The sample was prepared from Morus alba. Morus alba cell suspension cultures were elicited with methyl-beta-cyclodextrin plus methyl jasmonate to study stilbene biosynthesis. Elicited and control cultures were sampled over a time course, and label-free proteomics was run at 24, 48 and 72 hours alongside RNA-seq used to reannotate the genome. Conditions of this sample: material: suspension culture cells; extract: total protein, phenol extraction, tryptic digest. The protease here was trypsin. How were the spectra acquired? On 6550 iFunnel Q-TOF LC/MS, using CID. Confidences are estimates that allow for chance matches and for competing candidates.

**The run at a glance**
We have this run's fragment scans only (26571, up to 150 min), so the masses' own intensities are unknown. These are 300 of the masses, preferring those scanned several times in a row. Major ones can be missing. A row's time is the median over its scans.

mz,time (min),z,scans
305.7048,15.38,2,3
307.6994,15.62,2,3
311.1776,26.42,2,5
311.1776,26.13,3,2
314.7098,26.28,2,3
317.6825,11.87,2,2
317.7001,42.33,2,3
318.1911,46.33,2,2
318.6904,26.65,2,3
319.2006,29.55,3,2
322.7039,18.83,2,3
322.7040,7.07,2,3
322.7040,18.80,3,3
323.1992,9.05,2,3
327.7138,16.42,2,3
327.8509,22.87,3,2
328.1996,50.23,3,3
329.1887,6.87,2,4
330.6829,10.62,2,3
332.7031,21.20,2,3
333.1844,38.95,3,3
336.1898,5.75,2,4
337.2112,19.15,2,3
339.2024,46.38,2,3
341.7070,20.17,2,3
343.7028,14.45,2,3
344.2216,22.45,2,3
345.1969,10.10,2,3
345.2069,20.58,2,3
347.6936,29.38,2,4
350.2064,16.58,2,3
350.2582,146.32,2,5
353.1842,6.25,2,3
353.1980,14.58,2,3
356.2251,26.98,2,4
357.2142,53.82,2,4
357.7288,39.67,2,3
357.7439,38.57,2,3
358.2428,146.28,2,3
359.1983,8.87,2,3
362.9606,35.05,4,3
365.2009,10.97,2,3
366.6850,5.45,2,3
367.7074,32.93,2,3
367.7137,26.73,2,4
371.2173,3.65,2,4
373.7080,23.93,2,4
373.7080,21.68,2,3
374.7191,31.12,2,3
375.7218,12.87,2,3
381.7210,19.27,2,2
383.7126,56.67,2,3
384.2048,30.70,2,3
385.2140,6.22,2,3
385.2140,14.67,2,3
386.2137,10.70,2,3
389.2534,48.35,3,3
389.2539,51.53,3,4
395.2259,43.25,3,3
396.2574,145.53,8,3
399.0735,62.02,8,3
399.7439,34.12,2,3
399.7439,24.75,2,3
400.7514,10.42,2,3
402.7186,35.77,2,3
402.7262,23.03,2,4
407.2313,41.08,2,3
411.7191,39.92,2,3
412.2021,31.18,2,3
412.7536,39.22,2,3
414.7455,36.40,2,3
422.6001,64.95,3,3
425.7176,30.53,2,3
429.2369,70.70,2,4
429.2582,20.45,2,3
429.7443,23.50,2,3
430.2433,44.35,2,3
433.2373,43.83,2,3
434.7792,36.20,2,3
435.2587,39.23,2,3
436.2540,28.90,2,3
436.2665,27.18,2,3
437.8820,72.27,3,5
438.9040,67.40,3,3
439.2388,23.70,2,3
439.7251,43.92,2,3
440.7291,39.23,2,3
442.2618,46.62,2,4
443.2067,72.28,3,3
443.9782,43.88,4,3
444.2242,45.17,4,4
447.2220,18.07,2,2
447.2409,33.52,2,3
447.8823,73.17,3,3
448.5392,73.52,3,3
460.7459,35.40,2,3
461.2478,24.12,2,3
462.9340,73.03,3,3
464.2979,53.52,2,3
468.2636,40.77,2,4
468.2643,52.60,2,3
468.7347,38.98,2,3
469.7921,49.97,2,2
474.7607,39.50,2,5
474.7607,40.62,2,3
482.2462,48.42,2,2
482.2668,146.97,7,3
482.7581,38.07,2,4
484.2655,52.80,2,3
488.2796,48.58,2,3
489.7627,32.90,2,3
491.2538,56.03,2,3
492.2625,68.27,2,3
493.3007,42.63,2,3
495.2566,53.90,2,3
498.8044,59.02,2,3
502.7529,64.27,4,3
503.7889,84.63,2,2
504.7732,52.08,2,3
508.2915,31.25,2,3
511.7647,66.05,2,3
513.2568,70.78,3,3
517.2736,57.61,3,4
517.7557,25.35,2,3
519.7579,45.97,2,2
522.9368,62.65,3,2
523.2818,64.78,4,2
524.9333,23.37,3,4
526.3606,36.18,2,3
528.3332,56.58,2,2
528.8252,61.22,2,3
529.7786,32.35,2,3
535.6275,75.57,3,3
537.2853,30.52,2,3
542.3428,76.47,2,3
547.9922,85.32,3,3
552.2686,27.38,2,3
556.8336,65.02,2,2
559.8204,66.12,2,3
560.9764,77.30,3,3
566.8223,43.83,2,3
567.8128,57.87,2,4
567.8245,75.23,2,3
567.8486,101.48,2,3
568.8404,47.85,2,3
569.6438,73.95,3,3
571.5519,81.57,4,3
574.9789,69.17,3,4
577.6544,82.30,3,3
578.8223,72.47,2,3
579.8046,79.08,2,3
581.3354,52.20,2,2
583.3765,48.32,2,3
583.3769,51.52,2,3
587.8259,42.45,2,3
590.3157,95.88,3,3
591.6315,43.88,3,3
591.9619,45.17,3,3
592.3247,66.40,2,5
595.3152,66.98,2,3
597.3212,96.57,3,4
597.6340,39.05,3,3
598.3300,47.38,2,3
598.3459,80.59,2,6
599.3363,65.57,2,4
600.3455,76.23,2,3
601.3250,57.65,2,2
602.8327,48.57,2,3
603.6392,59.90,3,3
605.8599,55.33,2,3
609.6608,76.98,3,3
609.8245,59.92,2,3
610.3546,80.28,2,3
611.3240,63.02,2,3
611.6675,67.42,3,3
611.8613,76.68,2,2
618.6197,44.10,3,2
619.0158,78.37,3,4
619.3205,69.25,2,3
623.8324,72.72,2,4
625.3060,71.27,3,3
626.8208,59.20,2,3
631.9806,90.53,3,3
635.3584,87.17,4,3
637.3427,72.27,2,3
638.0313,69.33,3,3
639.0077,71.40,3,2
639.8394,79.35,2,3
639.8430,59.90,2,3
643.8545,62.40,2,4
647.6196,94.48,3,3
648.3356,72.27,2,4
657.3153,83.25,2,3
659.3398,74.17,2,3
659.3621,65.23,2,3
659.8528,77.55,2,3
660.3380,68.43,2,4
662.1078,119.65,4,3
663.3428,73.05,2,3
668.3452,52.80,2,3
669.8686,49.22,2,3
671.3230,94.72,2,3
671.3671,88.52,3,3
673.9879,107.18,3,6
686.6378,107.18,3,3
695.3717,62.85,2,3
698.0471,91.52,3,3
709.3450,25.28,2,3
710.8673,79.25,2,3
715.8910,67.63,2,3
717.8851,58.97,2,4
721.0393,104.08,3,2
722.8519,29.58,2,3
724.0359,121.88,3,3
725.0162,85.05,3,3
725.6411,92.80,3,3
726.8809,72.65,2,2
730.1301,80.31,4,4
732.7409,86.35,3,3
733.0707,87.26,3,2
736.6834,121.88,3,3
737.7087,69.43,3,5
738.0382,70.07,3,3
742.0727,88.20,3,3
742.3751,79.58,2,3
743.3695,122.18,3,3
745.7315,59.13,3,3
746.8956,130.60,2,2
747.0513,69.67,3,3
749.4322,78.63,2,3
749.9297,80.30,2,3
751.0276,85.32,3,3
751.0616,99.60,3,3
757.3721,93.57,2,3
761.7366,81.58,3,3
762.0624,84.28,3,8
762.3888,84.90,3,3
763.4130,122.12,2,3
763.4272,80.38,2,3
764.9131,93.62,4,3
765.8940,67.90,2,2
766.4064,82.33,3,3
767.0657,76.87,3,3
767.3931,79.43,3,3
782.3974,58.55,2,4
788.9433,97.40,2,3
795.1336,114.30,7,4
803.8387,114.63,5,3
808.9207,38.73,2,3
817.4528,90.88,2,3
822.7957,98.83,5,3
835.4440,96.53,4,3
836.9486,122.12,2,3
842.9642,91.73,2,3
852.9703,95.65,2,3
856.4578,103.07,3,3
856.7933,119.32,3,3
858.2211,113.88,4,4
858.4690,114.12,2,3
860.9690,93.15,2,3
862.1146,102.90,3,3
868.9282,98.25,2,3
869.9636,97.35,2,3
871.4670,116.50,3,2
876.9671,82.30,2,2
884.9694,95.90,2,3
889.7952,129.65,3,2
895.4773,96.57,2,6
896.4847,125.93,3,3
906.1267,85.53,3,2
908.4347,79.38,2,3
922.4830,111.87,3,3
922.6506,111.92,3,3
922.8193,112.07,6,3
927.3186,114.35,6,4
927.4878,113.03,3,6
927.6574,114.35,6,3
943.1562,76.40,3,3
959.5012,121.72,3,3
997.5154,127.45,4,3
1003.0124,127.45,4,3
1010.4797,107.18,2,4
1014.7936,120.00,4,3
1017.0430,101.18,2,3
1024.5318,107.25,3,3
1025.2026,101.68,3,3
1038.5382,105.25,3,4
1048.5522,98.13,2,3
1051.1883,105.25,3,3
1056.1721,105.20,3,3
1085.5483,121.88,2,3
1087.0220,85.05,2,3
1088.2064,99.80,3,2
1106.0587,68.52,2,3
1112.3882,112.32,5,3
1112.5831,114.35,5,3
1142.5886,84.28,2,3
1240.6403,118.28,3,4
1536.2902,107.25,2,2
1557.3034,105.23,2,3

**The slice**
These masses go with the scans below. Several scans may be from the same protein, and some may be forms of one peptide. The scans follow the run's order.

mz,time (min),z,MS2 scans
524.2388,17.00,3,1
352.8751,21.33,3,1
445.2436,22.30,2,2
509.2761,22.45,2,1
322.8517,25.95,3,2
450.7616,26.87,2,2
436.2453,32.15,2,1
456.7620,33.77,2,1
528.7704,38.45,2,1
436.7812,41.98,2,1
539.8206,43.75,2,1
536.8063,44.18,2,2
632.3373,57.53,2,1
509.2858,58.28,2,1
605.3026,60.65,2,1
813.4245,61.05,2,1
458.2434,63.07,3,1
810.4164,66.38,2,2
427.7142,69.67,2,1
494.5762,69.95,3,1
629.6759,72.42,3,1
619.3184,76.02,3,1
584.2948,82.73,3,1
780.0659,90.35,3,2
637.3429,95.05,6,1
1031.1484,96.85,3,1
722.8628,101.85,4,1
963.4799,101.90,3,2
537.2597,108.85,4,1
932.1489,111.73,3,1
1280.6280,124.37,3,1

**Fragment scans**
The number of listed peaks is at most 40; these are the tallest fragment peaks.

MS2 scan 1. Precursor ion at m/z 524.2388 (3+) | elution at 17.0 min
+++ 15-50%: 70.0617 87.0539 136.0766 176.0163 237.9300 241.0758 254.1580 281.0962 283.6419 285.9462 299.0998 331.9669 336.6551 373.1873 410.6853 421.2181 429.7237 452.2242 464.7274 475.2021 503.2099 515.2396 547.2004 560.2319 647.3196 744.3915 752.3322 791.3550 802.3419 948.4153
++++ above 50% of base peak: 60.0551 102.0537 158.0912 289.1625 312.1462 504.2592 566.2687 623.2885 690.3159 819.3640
Ion assignments:
immonium E 102.0537
immonium Y 136.0766
y(1)-NH3 158.0912
b(2) 254.1580
y(6)(2+) 283.6419
y(3) 289.1625
y(7)(2+) 312.1462
b(6)-H2O(2+) 336.6551
y(4) 452.2242
b(9)(2+) 503.2099
b(4) 504.2592
b(11)(2+) 560.2319
y(6) 566.2687
y(7) 623.2885
b(6) 690.3159
y(8) 752.3322
b(7)-NH3 802.3419
b(7) 819.3640
b(8) 948.4153
Rank 1: RPSYGEEEGGGYGGR [0.99]

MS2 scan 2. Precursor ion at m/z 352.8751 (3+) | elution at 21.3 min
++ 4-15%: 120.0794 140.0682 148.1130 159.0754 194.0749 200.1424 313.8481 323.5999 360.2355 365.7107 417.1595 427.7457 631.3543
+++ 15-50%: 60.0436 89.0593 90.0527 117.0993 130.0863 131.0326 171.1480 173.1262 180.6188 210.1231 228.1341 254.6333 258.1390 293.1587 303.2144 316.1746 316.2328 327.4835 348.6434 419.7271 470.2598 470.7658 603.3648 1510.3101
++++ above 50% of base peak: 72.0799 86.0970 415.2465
Ion assignments:
immonium V 72.0799
y(3)(2+) 180.6188
a(2) 200.1424
b(2)-H2O 210.1231
b(2) 228.1341
y(2) 303.2144
y(6)(2+) 316.1746
y(3) 360.2355
y(7)(2+) 365.7107
y(8)(2+) 415.2465
y(9)-NH3(2+) 470.7658
y(6) 631.3543
Rank 1: VQVVGVDGKR [0.98]

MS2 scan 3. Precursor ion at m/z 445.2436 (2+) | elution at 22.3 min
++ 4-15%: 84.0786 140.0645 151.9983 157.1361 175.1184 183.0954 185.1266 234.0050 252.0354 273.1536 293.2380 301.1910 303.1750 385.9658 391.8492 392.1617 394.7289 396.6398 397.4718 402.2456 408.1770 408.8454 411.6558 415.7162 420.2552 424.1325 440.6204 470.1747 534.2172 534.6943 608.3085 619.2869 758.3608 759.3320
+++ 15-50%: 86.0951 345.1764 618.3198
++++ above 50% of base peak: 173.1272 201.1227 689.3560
Ion assignments:
immonium L/I 86.0951
a(2) 173.1272
y(1) 175.1184
LA internal 185.1266
b(2) 201.1227
y(2) 303.1750
y(6)(2+) 345.1764
y(3) 402.2456
y(5) 618.3198
y(6) 689.3560
Rank 1: SLASEVQR [0.95]

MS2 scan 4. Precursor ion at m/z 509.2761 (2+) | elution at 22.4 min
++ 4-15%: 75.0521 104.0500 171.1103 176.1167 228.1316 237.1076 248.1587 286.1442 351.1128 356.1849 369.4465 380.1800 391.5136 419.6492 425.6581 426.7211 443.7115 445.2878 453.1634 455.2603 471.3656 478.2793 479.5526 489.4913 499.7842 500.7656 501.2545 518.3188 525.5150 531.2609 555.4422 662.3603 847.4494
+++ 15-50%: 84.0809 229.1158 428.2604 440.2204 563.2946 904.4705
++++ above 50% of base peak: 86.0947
Ion assignments:
immonium K-NH3 84.0809
immonium L/I 86.0947
b(2) 171.1103
b(3) 228.1316
EV internal 229.1158
y(2) 248.1587
b(4) 356.1849
b(5) 455.2603
prec-NH3(2+) 500.7656
y(5) 563.2946
y(6) 662.3603
y(8) 847.4494
y(9) 904.4705
Rank 1: IGGQVSEVTK [0.90]

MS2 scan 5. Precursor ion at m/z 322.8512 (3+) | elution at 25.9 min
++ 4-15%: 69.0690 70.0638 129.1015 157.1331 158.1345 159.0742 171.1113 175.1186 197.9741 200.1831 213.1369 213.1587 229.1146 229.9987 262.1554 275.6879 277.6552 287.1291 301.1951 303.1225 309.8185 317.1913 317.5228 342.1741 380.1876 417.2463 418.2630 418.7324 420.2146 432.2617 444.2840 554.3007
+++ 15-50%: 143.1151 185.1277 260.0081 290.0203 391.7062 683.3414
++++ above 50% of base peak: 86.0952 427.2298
Ion assignments:
immonium L/I 86.0952
a(2) 157.1331
AV internal 171.1113
y(1) 175.1186
b(2) 185.1277
y(4)(2+) 277.6552
y(5)(2+) 342.1741
y(6)(2+) 391.7062
y(3) 417.2463
y(7)(2+) 427.2298
y(4) 554.3007
y(5) 683.3414
Rank 1: IAVEHLER [0.99]

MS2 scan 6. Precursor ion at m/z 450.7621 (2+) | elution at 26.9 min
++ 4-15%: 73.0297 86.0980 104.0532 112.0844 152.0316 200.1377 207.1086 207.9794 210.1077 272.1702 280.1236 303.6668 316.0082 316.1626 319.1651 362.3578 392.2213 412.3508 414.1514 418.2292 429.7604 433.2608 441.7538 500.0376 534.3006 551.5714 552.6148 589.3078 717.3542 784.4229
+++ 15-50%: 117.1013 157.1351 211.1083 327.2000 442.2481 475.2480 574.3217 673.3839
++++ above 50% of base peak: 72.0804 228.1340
Ion assignments:
immonium V 72.0804
a(2) 200.1377
b(2)-NH3 211.1083
b(2) 228.1340
y(3) 319.1651
b(3) 327.2000
y(8)-H2O(2+) 392.2213
y(4) 418.2292
prec-H2O(2+) 441.7538
prec-NH3(2+) 442.2481
y(5) 475.2480
y(6) 574.3217
y(7) 673.3839
y(8)-NH3 784.4229
Rank 1: VQVVGVDGK [0.99]

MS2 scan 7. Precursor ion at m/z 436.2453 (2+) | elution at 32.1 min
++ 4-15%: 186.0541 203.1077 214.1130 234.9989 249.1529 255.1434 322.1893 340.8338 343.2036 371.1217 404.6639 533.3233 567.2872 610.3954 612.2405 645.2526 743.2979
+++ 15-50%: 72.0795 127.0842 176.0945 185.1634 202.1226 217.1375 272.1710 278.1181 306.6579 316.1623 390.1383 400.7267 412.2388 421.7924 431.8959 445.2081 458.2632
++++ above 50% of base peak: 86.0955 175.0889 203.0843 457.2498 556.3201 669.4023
Ion assignments:
immonium V 72.0795
immonium L/I 86.0955
a(2) 175.0889
a(2)+i 176.0945
b(2) 203.0843
y(2)-NH3 255.1434
y(2) 272.1710
y(3) 343.2036
y(7)(2+) 400.7267
y(4) 457.2498
y(5) 556.3201
y(6) 669.4023
Rank 1: AMIVNAPR [0.99]

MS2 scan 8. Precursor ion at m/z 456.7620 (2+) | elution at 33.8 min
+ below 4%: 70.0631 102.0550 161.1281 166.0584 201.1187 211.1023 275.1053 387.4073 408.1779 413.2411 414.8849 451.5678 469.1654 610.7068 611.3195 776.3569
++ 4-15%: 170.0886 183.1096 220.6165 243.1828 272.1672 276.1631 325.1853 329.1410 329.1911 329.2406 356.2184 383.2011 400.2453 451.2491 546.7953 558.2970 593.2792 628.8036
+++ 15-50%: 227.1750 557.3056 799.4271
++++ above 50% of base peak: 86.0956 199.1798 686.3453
Ion assignments:
immonium P 70.0631
immonium L/I 86.0956
immonium E 102.0550
a(2) 199.1798
y(4)-H2O(2+) 220.6165
b(2) 227.1750
y(2) 272.1672
y(3) 329.1911
b(3) 356.2184
y(5) 557.3056
y(6) 686.3453
y(7) 799.4271
Rank 1: IIEVEGPR [0.95]

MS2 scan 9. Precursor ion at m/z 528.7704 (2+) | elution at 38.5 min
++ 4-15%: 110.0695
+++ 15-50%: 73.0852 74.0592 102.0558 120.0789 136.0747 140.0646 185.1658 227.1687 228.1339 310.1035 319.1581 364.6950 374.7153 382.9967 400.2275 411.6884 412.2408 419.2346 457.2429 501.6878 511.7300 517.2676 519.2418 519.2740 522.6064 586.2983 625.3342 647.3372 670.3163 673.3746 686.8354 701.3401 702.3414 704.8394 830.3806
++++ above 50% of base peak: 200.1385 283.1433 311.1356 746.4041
Ion assignments:
immonium T 74.0592
immonium F 120.0789
immonium Y 136.0747
a(2) 283.1433
b(2) 311.1356
y(3) 319.1581
y(7)-H2O(2+) 364.6950
y(5) 519.2740
y(6) 647.3372
y(7) 746.4041
Rank 1: FYVQTVGDK [0.98]

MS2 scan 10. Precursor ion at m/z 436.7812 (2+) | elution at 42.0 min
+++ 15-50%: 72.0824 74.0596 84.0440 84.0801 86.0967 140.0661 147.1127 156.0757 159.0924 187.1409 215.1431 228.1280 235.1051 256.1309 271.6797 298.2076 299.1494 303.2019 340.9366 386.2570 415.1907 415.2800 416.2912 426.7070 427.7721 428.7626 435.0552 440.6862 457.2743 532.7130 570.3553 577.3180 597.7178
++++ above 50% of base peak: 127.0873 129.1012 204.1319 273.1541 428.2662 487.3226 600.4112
Ion assignments:
immonium V 72.0824
a(1) 74.0596
immonium K-NH3 84.0801
immonium L/I 86.0967
y(1)-H2O 129.1012
y(1) 147.1127
y(2) 204.1319
b(2)-NH3 256.1309
b(2) 273.1541
y(3) 303.2019
y(7)(2+) 386.2570
y(4) 416.2912
prec-H2O(2+) 427.7721
prec-NH3(2+) 428.2662
b(4) 457.2743
y(5) 487.3226
b(5) 570.3553
y(6) 600.4112
Rank 1: TK(carb)LALVGK [0.85]

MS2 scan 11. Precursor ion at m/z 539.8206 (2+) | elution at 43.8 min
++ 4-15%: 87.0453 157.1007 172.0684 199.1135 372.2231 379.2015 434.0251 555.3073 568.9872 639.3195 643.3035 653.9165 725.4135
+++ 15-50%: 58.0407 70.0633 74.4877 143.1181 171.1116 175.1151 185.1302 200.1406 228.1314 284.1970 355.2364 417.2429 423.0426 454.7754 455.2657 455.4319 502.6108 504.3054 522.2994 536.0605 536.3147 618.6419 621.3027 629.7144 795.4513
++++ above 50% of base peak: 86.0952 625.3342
Ion assignments:
immonium L/I 86.0952
a(2) 143.1181
b(2) 171.1116
b(3) 284.1970
b(4) 355.2364
y(3) 417.2429
y(8)(2+) 454.7754
y(9)(2+) 504.3054
y(5) 625.3342
y(7) 795.4513
Rank 1: AVLAVAHLER [0.99]

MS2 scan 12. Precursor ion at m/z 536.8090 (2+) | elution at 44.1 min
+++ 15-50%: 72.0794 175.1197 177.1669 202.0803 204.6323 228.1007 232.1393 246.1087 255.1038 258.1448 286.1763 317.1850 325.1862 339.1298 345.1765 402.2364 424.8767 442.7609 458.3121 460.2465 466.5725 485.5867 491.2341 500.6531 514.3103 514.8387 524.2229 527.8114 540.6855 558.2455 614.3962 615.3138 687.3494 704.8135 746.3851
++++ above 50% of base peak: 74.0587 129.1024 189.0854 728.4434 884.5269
Ion assignments:
immonium V 72.0794
a(1) 74.0587
y(1) 175.1197
b(2) 189.0854
b(3)-H2O 228.1007
y(2) 232.1393
b(3) 246.1087
b(4) 345.1765
y(9)(2+) 442.7609
y(4) 458.3121
prec-H2O(2+) 527.8114
y(6) 614.3962
b(7) 615.3138
y(7) 728.4434
y(9) 884.5269
Rank 1: TSGVNGVLIGR [0.99]

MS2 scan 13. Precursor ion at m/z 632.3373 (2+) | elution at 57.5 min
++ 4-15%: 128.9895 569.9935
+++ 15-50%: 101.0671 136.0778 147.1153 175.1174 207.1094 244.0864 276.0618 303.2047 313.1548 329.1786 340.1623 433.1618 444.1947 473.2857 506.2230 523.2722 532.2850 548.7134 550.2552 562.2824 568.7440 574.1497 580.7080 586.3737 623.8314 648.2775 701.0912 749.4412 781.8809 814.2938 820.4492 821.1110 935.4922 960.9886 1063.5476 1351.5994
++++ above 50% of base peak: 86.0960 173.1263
Ion assignments:
immonium L/I 86.0960
immonium Y 136.0778
a(2) 173.1263
y(1) 175.1174
b(3) 329.1786
y(4) 473.2857
y(9)-H2O(2+) 523.2722
y(9)(2+) 532.2850
y(5) 586.3737
prec-NH3(2+) 623.8314
y(6) 749.4412
y(8) 935.4922
y(9) 1063.5476
Rank 1: SIQDAYINAIR [0.99]

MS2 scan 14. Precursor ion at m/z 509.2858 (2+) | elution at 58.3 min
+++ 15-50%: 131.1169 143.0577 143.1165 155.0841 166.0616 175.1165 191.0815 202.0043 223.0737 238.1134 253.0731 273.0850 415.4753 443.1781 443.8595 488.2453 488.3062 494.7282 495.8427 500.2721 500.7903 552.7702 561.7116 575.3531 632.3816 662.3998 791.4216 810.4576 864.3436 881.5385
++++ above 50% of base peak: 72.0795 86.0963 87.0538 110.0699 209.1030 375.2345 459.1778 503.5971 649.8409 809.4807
Ion assignments:
immonium L/I 86.0963
immonium H 110.0699
y(1) 175.1165
b(2) 209.1030
prec-H2O(2+) 500.2721
y(6) 662.3998
y(7) 809.4807
Rank 1: HAFIGIGFR [0.90]

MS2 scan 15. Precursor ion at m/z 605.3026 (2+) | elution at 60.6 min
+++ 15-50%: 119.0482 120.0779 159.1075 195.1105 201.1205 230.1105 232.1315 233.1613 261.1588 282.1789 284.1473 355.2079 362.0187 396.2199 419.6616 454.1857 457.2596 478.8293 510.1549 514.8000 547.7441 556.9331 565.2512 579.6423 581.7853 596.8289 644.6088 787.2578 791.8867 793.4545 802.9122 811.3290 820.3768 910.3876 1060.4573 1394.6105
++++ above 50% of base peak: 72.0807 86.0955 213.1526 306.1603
Ion assignments:
immonium V 72.0807
immonium L/I 86.0955
b(3)-H2O 282.1789
y(2) 306.1603
y(4) 565.2512
y(6) 811.3290
y(7) 910.3876
Rank 1: VSIVMDQMMR [0.90]

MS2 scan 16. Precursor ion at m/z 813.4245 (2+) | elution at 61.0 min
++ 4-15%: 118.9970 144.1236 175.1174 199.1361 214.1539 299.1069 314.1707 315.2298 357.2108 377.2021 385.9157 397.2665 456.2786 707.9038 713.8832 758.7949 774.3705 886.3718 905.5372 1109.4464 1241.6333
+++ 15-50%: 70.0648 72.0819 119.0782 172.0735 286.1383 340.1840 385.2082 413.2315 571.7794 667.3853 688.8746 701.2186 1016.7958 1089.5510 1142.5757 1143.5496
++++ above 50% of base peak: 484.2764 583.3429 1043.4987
Ion assignments:
immonium P 70.0648
immonium V 72.0819
b(3) 286.1383
DVV internal 314.1707
a(4) 357.2108
y(3) 377.2021
b(4) 385.2082
a(5) 456.2786
b(5) 484.2764
y(10)(2+) 571.7794
b(6) 583.3429
y(6) 774.3705
y(9) 1043.4987
y(10) 1142.5757
y(11) 1241.6333
Rank 1: VADVVVPTAAYYTEK [0.90]

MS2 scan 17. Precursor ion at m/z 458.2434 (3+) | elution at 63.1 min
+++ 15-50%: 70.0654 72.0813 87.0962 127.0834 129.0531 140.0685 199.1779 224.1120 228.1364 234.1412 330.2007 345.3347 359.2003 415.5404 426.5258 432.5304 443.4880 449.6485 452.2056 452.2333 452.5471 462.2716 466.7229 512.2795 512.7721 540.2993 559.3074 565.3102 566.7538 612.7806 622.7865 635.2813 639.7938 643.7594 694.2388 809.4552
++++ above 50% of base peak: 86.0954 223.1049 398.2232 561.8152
Ion assignments:
immonium V 72.0813
immonium L/I 86.0954
a(2) 223.1049
y(7)(2+) 398.2232
prec-H2O(3+) 452.2333
y(9)(2+) 512.2795
y(10)(2+) 561.8152
Rank 1: SYVDLHVGDVIR [0.90]

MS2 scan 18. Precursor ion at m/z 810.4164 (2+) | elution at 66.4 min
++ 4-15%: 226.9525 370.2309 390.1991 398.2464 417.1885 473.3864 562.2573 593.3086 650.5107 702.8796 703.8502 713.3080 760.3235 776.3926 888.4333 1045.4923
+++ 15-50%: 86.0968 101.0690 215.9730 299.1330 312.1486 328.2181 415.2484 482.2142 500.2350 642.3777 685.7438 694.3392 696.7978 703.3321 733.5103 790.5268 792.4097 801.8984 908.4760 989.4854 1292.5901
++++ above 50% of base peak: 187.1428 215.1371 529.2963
Ion assignments:
immonium L/I 86.0968
a(2) 187.1428
b(2) 215.1371
b(3) 328.2181
b(4) 415.2484
y(5) 529.2963
y(6) 642.3777
y(13)-H2O(2+) 694.3392
y(13)(2+) 703.3321
prec-NH3(2+) 801.8984
y(8) 888.4333
y(9) 989.4854
y(12) 1292.5901
Rank 1: TILSSETMDIPEGVK [0.99]

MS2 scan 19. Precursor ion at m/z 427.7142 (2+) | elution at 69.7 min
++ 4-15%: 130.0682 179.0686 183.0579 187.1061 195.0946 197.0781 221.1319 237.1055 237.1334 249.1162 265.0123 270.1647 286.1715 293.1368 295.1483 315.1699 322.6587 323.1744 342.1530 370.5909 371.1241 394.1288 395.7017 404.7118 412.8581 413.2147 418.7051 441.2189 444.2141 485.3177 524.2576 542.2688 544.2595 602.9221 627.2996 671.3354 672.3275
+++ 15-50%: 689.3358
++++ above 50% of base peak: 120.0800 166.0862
Ion assignments:
immonium F 120.0800
y(1) 166.0862
HV internal 237.1334
b(3) 342.1530
prec-H2O(2+) 418.7051
b(4) 441.2189
b(5)-H2O 524.2576
b(5) 542.2688
b(6)-H2O 671.3354
b(6) 689.3358
Rank 1: FGHVTFF [0.85]

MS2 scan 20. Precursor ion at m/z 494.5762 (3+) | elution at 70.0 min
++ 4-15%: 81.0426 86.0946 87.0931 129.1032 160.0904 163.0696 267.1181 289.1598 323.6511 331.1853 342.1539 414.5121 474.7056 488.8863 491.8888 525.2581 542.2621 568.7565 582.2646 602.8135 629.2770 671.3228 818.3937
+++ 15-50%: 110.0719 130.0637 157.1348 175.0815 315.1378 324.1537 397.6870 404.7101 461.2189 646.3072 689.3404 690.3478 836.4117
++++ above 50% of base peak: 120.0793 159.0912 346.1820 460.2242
Relative to scan 19, this peptide measures about 627.29 Da heavier. The peaks in common include scan 19's b(3), b(5) and b(6).
Ion assignments:
immonium H 110.0719
immonium F 120.0793
immonium W 159.0912
y(2) 289.1598
y(5)-NH3(2+) 315.1378
y(5)(2+) 323.6511
b(3) 342.1539
y(3) 346.1820
y(4) 460.2242
b(5) 542.2621
TFFW internal 582.2646
y(5)-NH3 629.2770
y(5) 646.3072
b(6)-H2O 671.3228
b(6) 689.3404
b(7)-H2O 818.3937
b(7) 836.4117
Rank 1: FGHVTFFWNGNR [0.99]

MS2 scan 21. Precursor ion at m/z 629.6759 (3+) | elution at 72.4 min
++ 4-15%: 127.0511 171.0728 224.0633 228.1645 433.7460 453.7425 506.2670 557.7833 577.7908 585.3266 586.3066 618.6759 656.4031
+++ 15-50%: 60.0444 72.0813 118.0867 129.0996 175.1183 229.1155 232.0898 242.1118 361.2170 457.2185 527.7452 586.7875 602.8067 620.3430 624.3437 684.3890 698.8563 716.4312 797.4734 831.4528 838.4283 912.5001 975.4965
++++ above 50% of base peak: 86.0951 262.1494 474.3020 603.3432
Ion assignments:
immonium S 60.0444
immonium V 72.0813
immonium L/I 86.0951
y(1) 175.1183
LD internal 229.1155
y(2) 262.1494
y(3) 361.2170
y(4) 474.3020
b(5) 585.3266
y(5) 603.3432
b(6) 684.3890
y(6) 716.4312
b(7) 797.4734
y(7) 831.4528
b(8) 912.5001
Rank 1: VKDELVLDGSDIELVSR [0.99]

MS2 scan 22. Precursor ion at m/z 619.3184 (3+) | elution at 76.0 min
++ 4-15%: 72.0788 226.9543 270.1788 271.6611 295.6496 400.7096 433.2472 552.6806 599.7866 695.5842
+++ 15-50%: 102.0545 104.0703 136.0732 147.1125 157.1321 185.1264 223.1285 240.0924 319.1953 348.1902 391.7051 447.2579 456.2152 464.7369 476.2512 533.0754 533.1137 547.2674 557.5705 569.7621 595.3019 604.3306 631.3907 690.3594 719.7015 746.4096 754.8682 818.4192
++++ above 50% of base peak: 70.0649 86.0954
Ion assignments:
immonium V 72.0788
immonium L/I 86.0954
immonium E 102.0545
immonium Y 136.0732
y(1) 147.1125
a(2) 157.1321
b(2) 185.1264
y(3) 319.1953
b(3) 348.1902
y(7)-H2O(2+) 400.7096
b(4) 447.2579
b(6) 631.3907
y(6) 690.3594
b(7) 746.4096
y(13)(2+) 754.8682
y(7) 818.4192
Rank 1: LAYVALDYEQELETAK [0.99]

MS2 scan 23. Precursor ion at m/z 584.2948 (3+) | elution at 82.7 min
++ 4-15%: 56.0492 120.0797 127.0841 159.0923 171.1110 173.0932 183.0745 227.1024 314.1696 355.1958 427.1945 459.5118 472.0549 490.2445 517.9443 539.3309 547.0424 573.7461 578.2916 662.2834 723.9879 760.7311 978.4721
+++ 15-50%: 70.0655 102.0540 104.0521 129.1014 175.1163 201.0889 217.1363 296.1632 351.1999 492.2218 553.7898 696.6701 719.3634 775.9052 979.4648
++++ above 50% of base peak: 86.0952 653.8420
Ion assignments:
immonium P 70.0655
immonium L/I 86.0952
a(1) 102.0540
immonium M 104.0521
immonium F 120.0797
a(2) 173.0932
y(1) 175.1163
b(2)-H2O 183.0745
b(2) 201.0889
PE internal 227.1024
b(3)-H2O 296.1632
b(3) 314.1696
KPE internal 355.1958
b(4)-H2O 427.1945
y(4) 492.2218
y(9)(2+) 553.7898
prec-H2O(3+) 578.2916
y(11)(2+) 653.8420
y(12)(2+) 719.3634
y(13)(2+) 775.9052
y(8) 978.4721
Rank 1: EALMSLKPELFEGMR [0.90]

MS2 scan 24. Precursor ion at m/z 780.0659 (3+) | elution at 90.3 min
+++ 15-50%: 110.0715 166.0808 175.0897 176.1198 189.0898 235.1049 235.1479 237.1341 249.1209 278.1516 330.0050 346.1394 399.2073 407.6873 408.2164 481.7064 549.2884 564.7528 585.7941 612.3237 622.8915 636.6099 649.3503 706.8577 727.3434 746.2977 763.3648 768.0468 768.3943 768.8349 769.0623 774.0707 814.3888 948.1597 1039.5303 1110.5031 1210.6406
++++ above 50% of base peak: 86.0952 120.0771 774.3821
Ion assignments:
immonium L/I 86.0952
immonium H 110.0715
immonium F 120.0771
a(2) 189.0898
SF internal 235.1049
VH internal 237.1341
y(5)(2+) 278.1516
b(3)-H2O 346.1394
y(3) 399.2073
y(8)(2+) 407.6873
y(11)(2+) 549.2884
y(6) 612.3237
y(7) 727.3434
prec-H2O(3+) 774.0707
prec-NH3(3+) 774.3821
y(8) 814.3888
b(10)-H2O 1110.5031
y(12) 1210.6406
Rank 1: ESFQN(deam)GTLHLIGLLSDGGVHSR [0.70]; ESFQ(deam)NGTLHLIGLLSDGGVHSR [0.10]
Too few site-determining ions to place the modification firmly.

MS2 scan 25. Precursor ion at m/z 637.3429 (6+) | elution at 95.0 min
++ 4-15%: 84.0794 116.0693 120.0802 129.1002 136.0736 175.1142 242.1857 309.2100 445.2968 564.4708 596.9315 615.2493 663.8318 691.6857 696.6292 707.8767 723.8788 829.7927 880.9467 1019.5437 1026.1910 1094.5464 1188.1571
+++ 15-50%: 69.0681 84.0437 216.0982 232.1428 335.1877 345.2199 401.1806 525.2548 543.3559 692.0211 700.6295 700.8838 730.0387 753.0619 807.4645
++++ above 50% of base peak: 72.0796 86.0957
Ion assignments: no assignments
Rank 1: unknown

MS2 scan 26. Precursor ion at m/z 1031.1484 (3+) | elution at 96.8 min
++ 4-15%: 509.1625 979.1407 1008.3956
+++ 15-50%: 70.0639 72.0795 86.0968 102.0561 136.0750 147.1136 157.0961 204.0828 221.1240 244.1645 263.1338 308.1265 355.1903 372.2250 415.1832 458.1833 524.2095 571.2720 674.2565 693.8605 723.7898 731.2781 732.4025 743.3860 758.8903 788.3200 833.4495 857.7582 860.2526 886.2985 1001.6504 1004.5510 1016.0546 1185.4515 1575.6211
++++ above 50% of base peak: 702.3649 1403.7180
Ion assignments:
immonium P 70.0639
immonium V 72.0795
immonium L/I 86.0968
immonium E 102.0561
immonium Y 136.0750
y(1) 147.1136
y(2) 244.1645
b(3) 308.1265
y(3) 372.2250
PSDTGI internal 571.2720
y(13)-NH3(2+) 693.8605
y(13)(2+) 702.3649
y(6) 732.4025
y(14)(2+) 758.8903
y(7) 833.4495
y(13) 1403.7180
b(13) 1575.6211
Rank 1: SGYFNPEMEEYVEIPSDTGITFNVQPK [0.90]

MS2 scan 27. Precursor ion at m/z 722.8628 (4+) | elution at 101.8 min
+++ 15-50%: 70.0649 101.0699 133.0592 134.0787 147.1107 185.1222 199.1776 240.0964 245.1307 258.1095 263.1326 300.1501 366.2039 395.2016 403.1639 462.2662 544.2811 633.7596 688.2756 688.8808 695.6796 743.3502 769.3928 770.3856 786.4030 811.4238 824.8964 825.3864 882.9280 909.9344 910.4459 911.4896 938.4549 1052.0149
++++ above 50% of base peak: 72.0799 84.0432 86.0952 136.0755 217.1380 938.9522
Ion assignments:
immonium V 72.0799
immonium E-H2O 84.0432
immonium L/I 86.0952
immonium Q 101.0699
immonium Y 136.0755
y(1) 147.1107
a(2) 217.1380
EQ-H2O internal 240.0964
b(2) 245.1307
EQ internal 258.1095
b(5) 544.2811
y(14)(2+) 743.3502
b(7) 786.4030
y(15)(2+) 824.8964
y(17)(2+) 909.9344
y(18)(2+) 938.4549
y(20)(2+) 1052.0149
Rank 1: MILDAIEQVGGIYVVTADHGNAEDMVK [0.90]

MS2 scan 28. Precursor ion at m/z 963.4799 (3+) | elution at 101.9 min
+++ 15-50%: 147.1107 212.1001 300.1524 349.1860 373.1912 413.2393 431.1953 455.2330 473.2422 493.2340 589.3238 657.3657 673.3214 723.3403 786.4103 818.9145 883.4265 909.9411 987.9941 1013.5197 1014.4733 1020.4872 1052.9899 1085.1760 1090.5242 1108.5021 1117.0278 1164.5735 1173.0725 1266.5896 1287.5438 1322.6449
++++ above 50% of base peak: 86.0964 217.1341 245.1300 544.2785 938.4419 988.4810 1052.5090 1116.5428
The same neutral mass as scan 27, in a different charge state and at about the same time. Recurring here: scan 27's b(2), b(5), b(7), y(1), y(17)(2+) and y(18)(2+).
Ion assignments:
immonium L/I 86.0964
y(1) 147.1107
a(2) 217.1341
b(2) 245.1300
LDA internal 300.1524
ILDA internal 413.2393
b(4)-H2O 455.2330
b(4) 473.2422
b(5) 544.2785
b(6) 657.3657
b(7) 786.4103
y(17)(2+) 909.9411
y(18)(2+) 938.4419
y(19)(2+) 987.9941
b(9) 1013.5197
b(21)-NH3(2+) 1090.5242
y(21)(2+) 1116.5428
y(22)-NH3(2+) 1164.5735
y(22)(2+) 1173.0725
y(12) 1287.5438
y(25)(2+) 1322.6449
Rank 1: MILDAIEQVGGIYVVTADHGNAEDMVK [0.90]

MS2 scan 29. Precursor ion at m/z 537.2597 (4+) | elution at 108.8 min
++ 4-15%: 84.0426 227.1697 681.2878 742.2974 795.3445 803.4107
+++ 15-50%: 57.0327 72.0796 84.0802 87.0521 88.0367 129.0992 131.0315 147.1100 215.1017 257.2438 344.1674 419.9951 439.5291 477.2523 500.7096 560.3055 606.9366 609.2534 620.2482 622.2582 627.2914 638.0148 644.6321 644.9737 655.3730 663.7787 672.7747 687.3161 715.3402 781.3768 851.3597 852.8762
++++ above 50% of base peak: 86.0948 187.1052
Ion assignments: no assignments
Rank 1: unidentified

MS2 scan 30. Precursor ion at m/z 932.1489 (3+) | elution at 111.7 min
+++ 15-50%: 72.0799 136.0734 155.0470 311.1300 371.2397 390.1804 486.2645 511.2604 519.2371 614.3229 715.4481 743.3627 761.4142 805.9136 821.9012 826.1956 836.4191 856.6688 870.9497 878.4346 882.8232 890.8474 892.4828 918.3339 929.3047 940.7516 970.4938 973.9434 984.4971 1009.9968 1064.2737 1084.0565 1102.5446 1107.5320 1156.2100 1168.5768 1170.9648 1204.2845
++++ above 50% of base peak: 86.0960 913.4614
Ion assignments:
immonium V 72.0799
immonium L/I 86.0960
immonium Y 136.0734
y(3) 371.2397
y(4) 486.2645
IHPY internal 511.2604
y(6) 614.3229
y(7) 743.3627
y(9) 913.4614
Rank 1: IAGIGLIHPYFWGEDLVGLEAGDPVR [0.60]

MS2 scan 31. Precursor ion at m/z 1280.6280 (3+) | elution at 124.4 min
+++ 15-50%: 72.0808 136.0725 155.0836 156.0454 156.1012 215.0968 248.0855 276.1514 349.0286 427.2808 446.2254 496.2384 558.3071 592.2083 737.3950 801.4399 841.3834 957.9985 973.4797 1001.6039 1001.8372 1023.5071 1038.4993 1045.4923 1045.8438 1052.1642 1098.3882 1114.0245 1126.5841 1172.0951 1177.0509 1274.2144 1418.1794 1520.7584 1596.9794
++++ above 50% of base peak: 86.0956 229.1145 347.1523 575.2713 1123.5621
Ion assignments:
immonium V 72.0808
immonium L/I 86.0956
y(2) 248.0855
y(3) 347.1523
y(4) 446.2254
y(5) 575.2713
y(7) 801.4399
b(21)(2+) 1023.5071
b(23)(2+) 1123.5621
b(24)(2+) 1172.0951
Rank 1: SDVPQGGLANVAATVMNLHGLEAPSN(deam)YETTLIEVVDN [0.40]; SDVPQGGLANVAATVMNLHGLEAPSNYETTLIEVVDN as its M+1 isotope [0.15]
Deamidation and a 13C precursor both add about 1 Da.

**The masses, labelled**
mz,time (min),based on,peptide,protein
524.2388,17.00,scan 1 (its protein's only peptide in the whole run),RPSYGEEEGGGYGGR,Pro-resilin (W9QPR4) (rests on one peptide)
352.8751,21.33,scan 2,VQVVGVDGKR,11S seed storage protein (W9SME0)
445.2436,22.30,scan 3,SLASEVQR,Rubber elongation factor (C9E7B4)
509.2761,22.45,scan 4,IGGQVSEVTK,Adenylyl cyclase-associated protein (W9S8N2)
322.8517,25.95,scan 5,IAVEHLER,T-complex protein 1 subunit epsilon (W9RKH7)
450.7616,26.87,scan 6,VQVVGVDGK,11S seed storage protein (W9SME0)
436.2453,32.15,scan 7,AMIVNAPR,Ribonuclease (W9RKR0)
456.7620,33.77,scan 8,IIEVEGPR,60S ribosomal protein L9 (W9SMP3)
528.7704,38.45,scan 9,FYVQTVGDK,Ribonuclease (W9RKR0)
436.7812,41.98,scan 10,TK(carb)LALVGK,Leucine aminopeptidase 3 (W9RX96)
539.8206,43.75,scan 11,AVLAVAHLER,T-complex protein 1 subunit epsilon (W9RKH7)
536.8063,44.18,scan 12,TSGVNGVLIGR,MPN domain-containing protein (W9S237)
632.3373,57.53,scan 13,SIQDAYINAIR,Phospholipase D (W9R3T9)
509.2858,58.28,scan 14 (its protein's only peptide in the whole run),HAFIGIGFR,NECAP PHear domain-containing protein (W9RYM3) (rests on one peptide)
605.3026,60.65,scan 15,VSIVMDQMMR,Delta-1-pyrroline-5-carboxylate dehydrogenase 12A1 (W9QIA3)
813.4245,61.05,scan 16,VADVVVPTAAYYTEK,Rubber elongation factor (C9E7B4)
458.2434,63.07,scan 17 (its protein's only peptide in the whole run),SYVDLHVGDVIR,FHA domain-containing protein (W9RK47) (rests on one peptide)
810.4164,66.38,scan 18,TILSSETMDIPEGVK,60S ribosomal protein L9 (W9SMP3)
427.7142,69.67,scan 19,FGHVTFF,"2,3-bisphosphoglycerate-independent phosphoglycerate mutase (W9SCE4)"
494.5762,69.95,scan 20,FGHVTFFWNGNR,"2,3-bisphosphoglycerate-independent phosphoglycerate mutase (W9SCE4)"
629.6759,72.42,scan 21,VKDELVLDGSDIELVSR,60S ribosomal protein L9 (W9SMP3)
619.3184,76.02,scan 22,LAYVALDYEQELETAK,Actin-7 (W9REV6)
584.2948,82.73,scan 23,EALMSLKPELFEGMR,Mitochondrial import receptor subunit TOM40-1-like protein (W9RWE4)
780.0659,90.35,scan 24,ESFQN(deam)GTLHLIGLLSDGGVHSR (uncertain),"2,3-bisphosphoglycerate-independent phosphoglycerate mutase (W9SCE4), if the peptide is right"
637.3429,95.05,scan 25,unassigned,-
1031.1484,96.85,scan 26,SGYFNPEMEEYVEIPSDTGITFNVQPK,"2,3-bisphosphoglycerate-independent phosphoglycerate mutase (W9SCE4)"
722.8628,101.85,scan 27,MILDAIEQVGGIYVVTADHGNAEDMVK,"2,3-bisphosphoglycerate-independent phosphoglycerate mutase (W9SCE4)"
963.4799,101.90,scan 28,MILDAIEQVGGIYVVTADHGNAEDMVK,"2,3-bisphosphoglycerate-independent phosphoglycerate mutase (W9SCE4)"
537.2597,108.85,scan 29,unassigned,-
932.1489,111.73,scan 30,IAGIGLIHPYFWGEDLVGLEAGDPVR (uncertain),"Putative carboxylesterase 2 (W9QXL6), if the peptide is right"
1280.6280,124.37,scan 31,SDVPQGGLANVAATVMNLHGLEAPSN(deam)YETTLIEVVDN (only a guess),"2,3-bisphosphoglycerate-independent phosphoglycerate mutase (W9SCE4), if the peptide is right"

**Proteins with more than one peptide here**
- Scans 2 and 6: 2 peptides of 11S seed storage protein (L484_010853, W9SME0, Morus notabilis). These scans cover residues 258-267 of its 356 residues.
- Scans 3 and 16: 2 peptides of Rubber elongation factor (C9E7B4, Morus alba). These scans cover residues 125-132 and 185-199 of its 252 residues.
- Scans 5 and 11: 2 peptides of T-complex protein 1 subunit epsilon (L484_027635, W9RKH7, Morus notabilis). These scans cover residues 139-146 and 188-197 of its 550 residues.
- Scans 7 and 9: 2 peptides of Ribonuclease (L484_011603, W9RKR0, Morus notabilis). These scans cover residues 745-753 and 797-804 of its 986 residues.
- Scans 8, 18 and 21: 3 peptides of 60S ribosomal protein L9 (L484_000672, W9SMP3, Morus notabilis). These scans cover residues 3-17, 24-31 and 143-159 of its 194 residues.
- Scans 19, 20, 26, 27 and 28: 4 peptides of 2,3-bisphosphoglycerate-independent phosphoglycerate mutase (L484_022764, W9SCE4, Morus notabilis). These scans cover residues 362-400 and 454-480 of its 559 residues. Scans 24 and 31 may belong here too.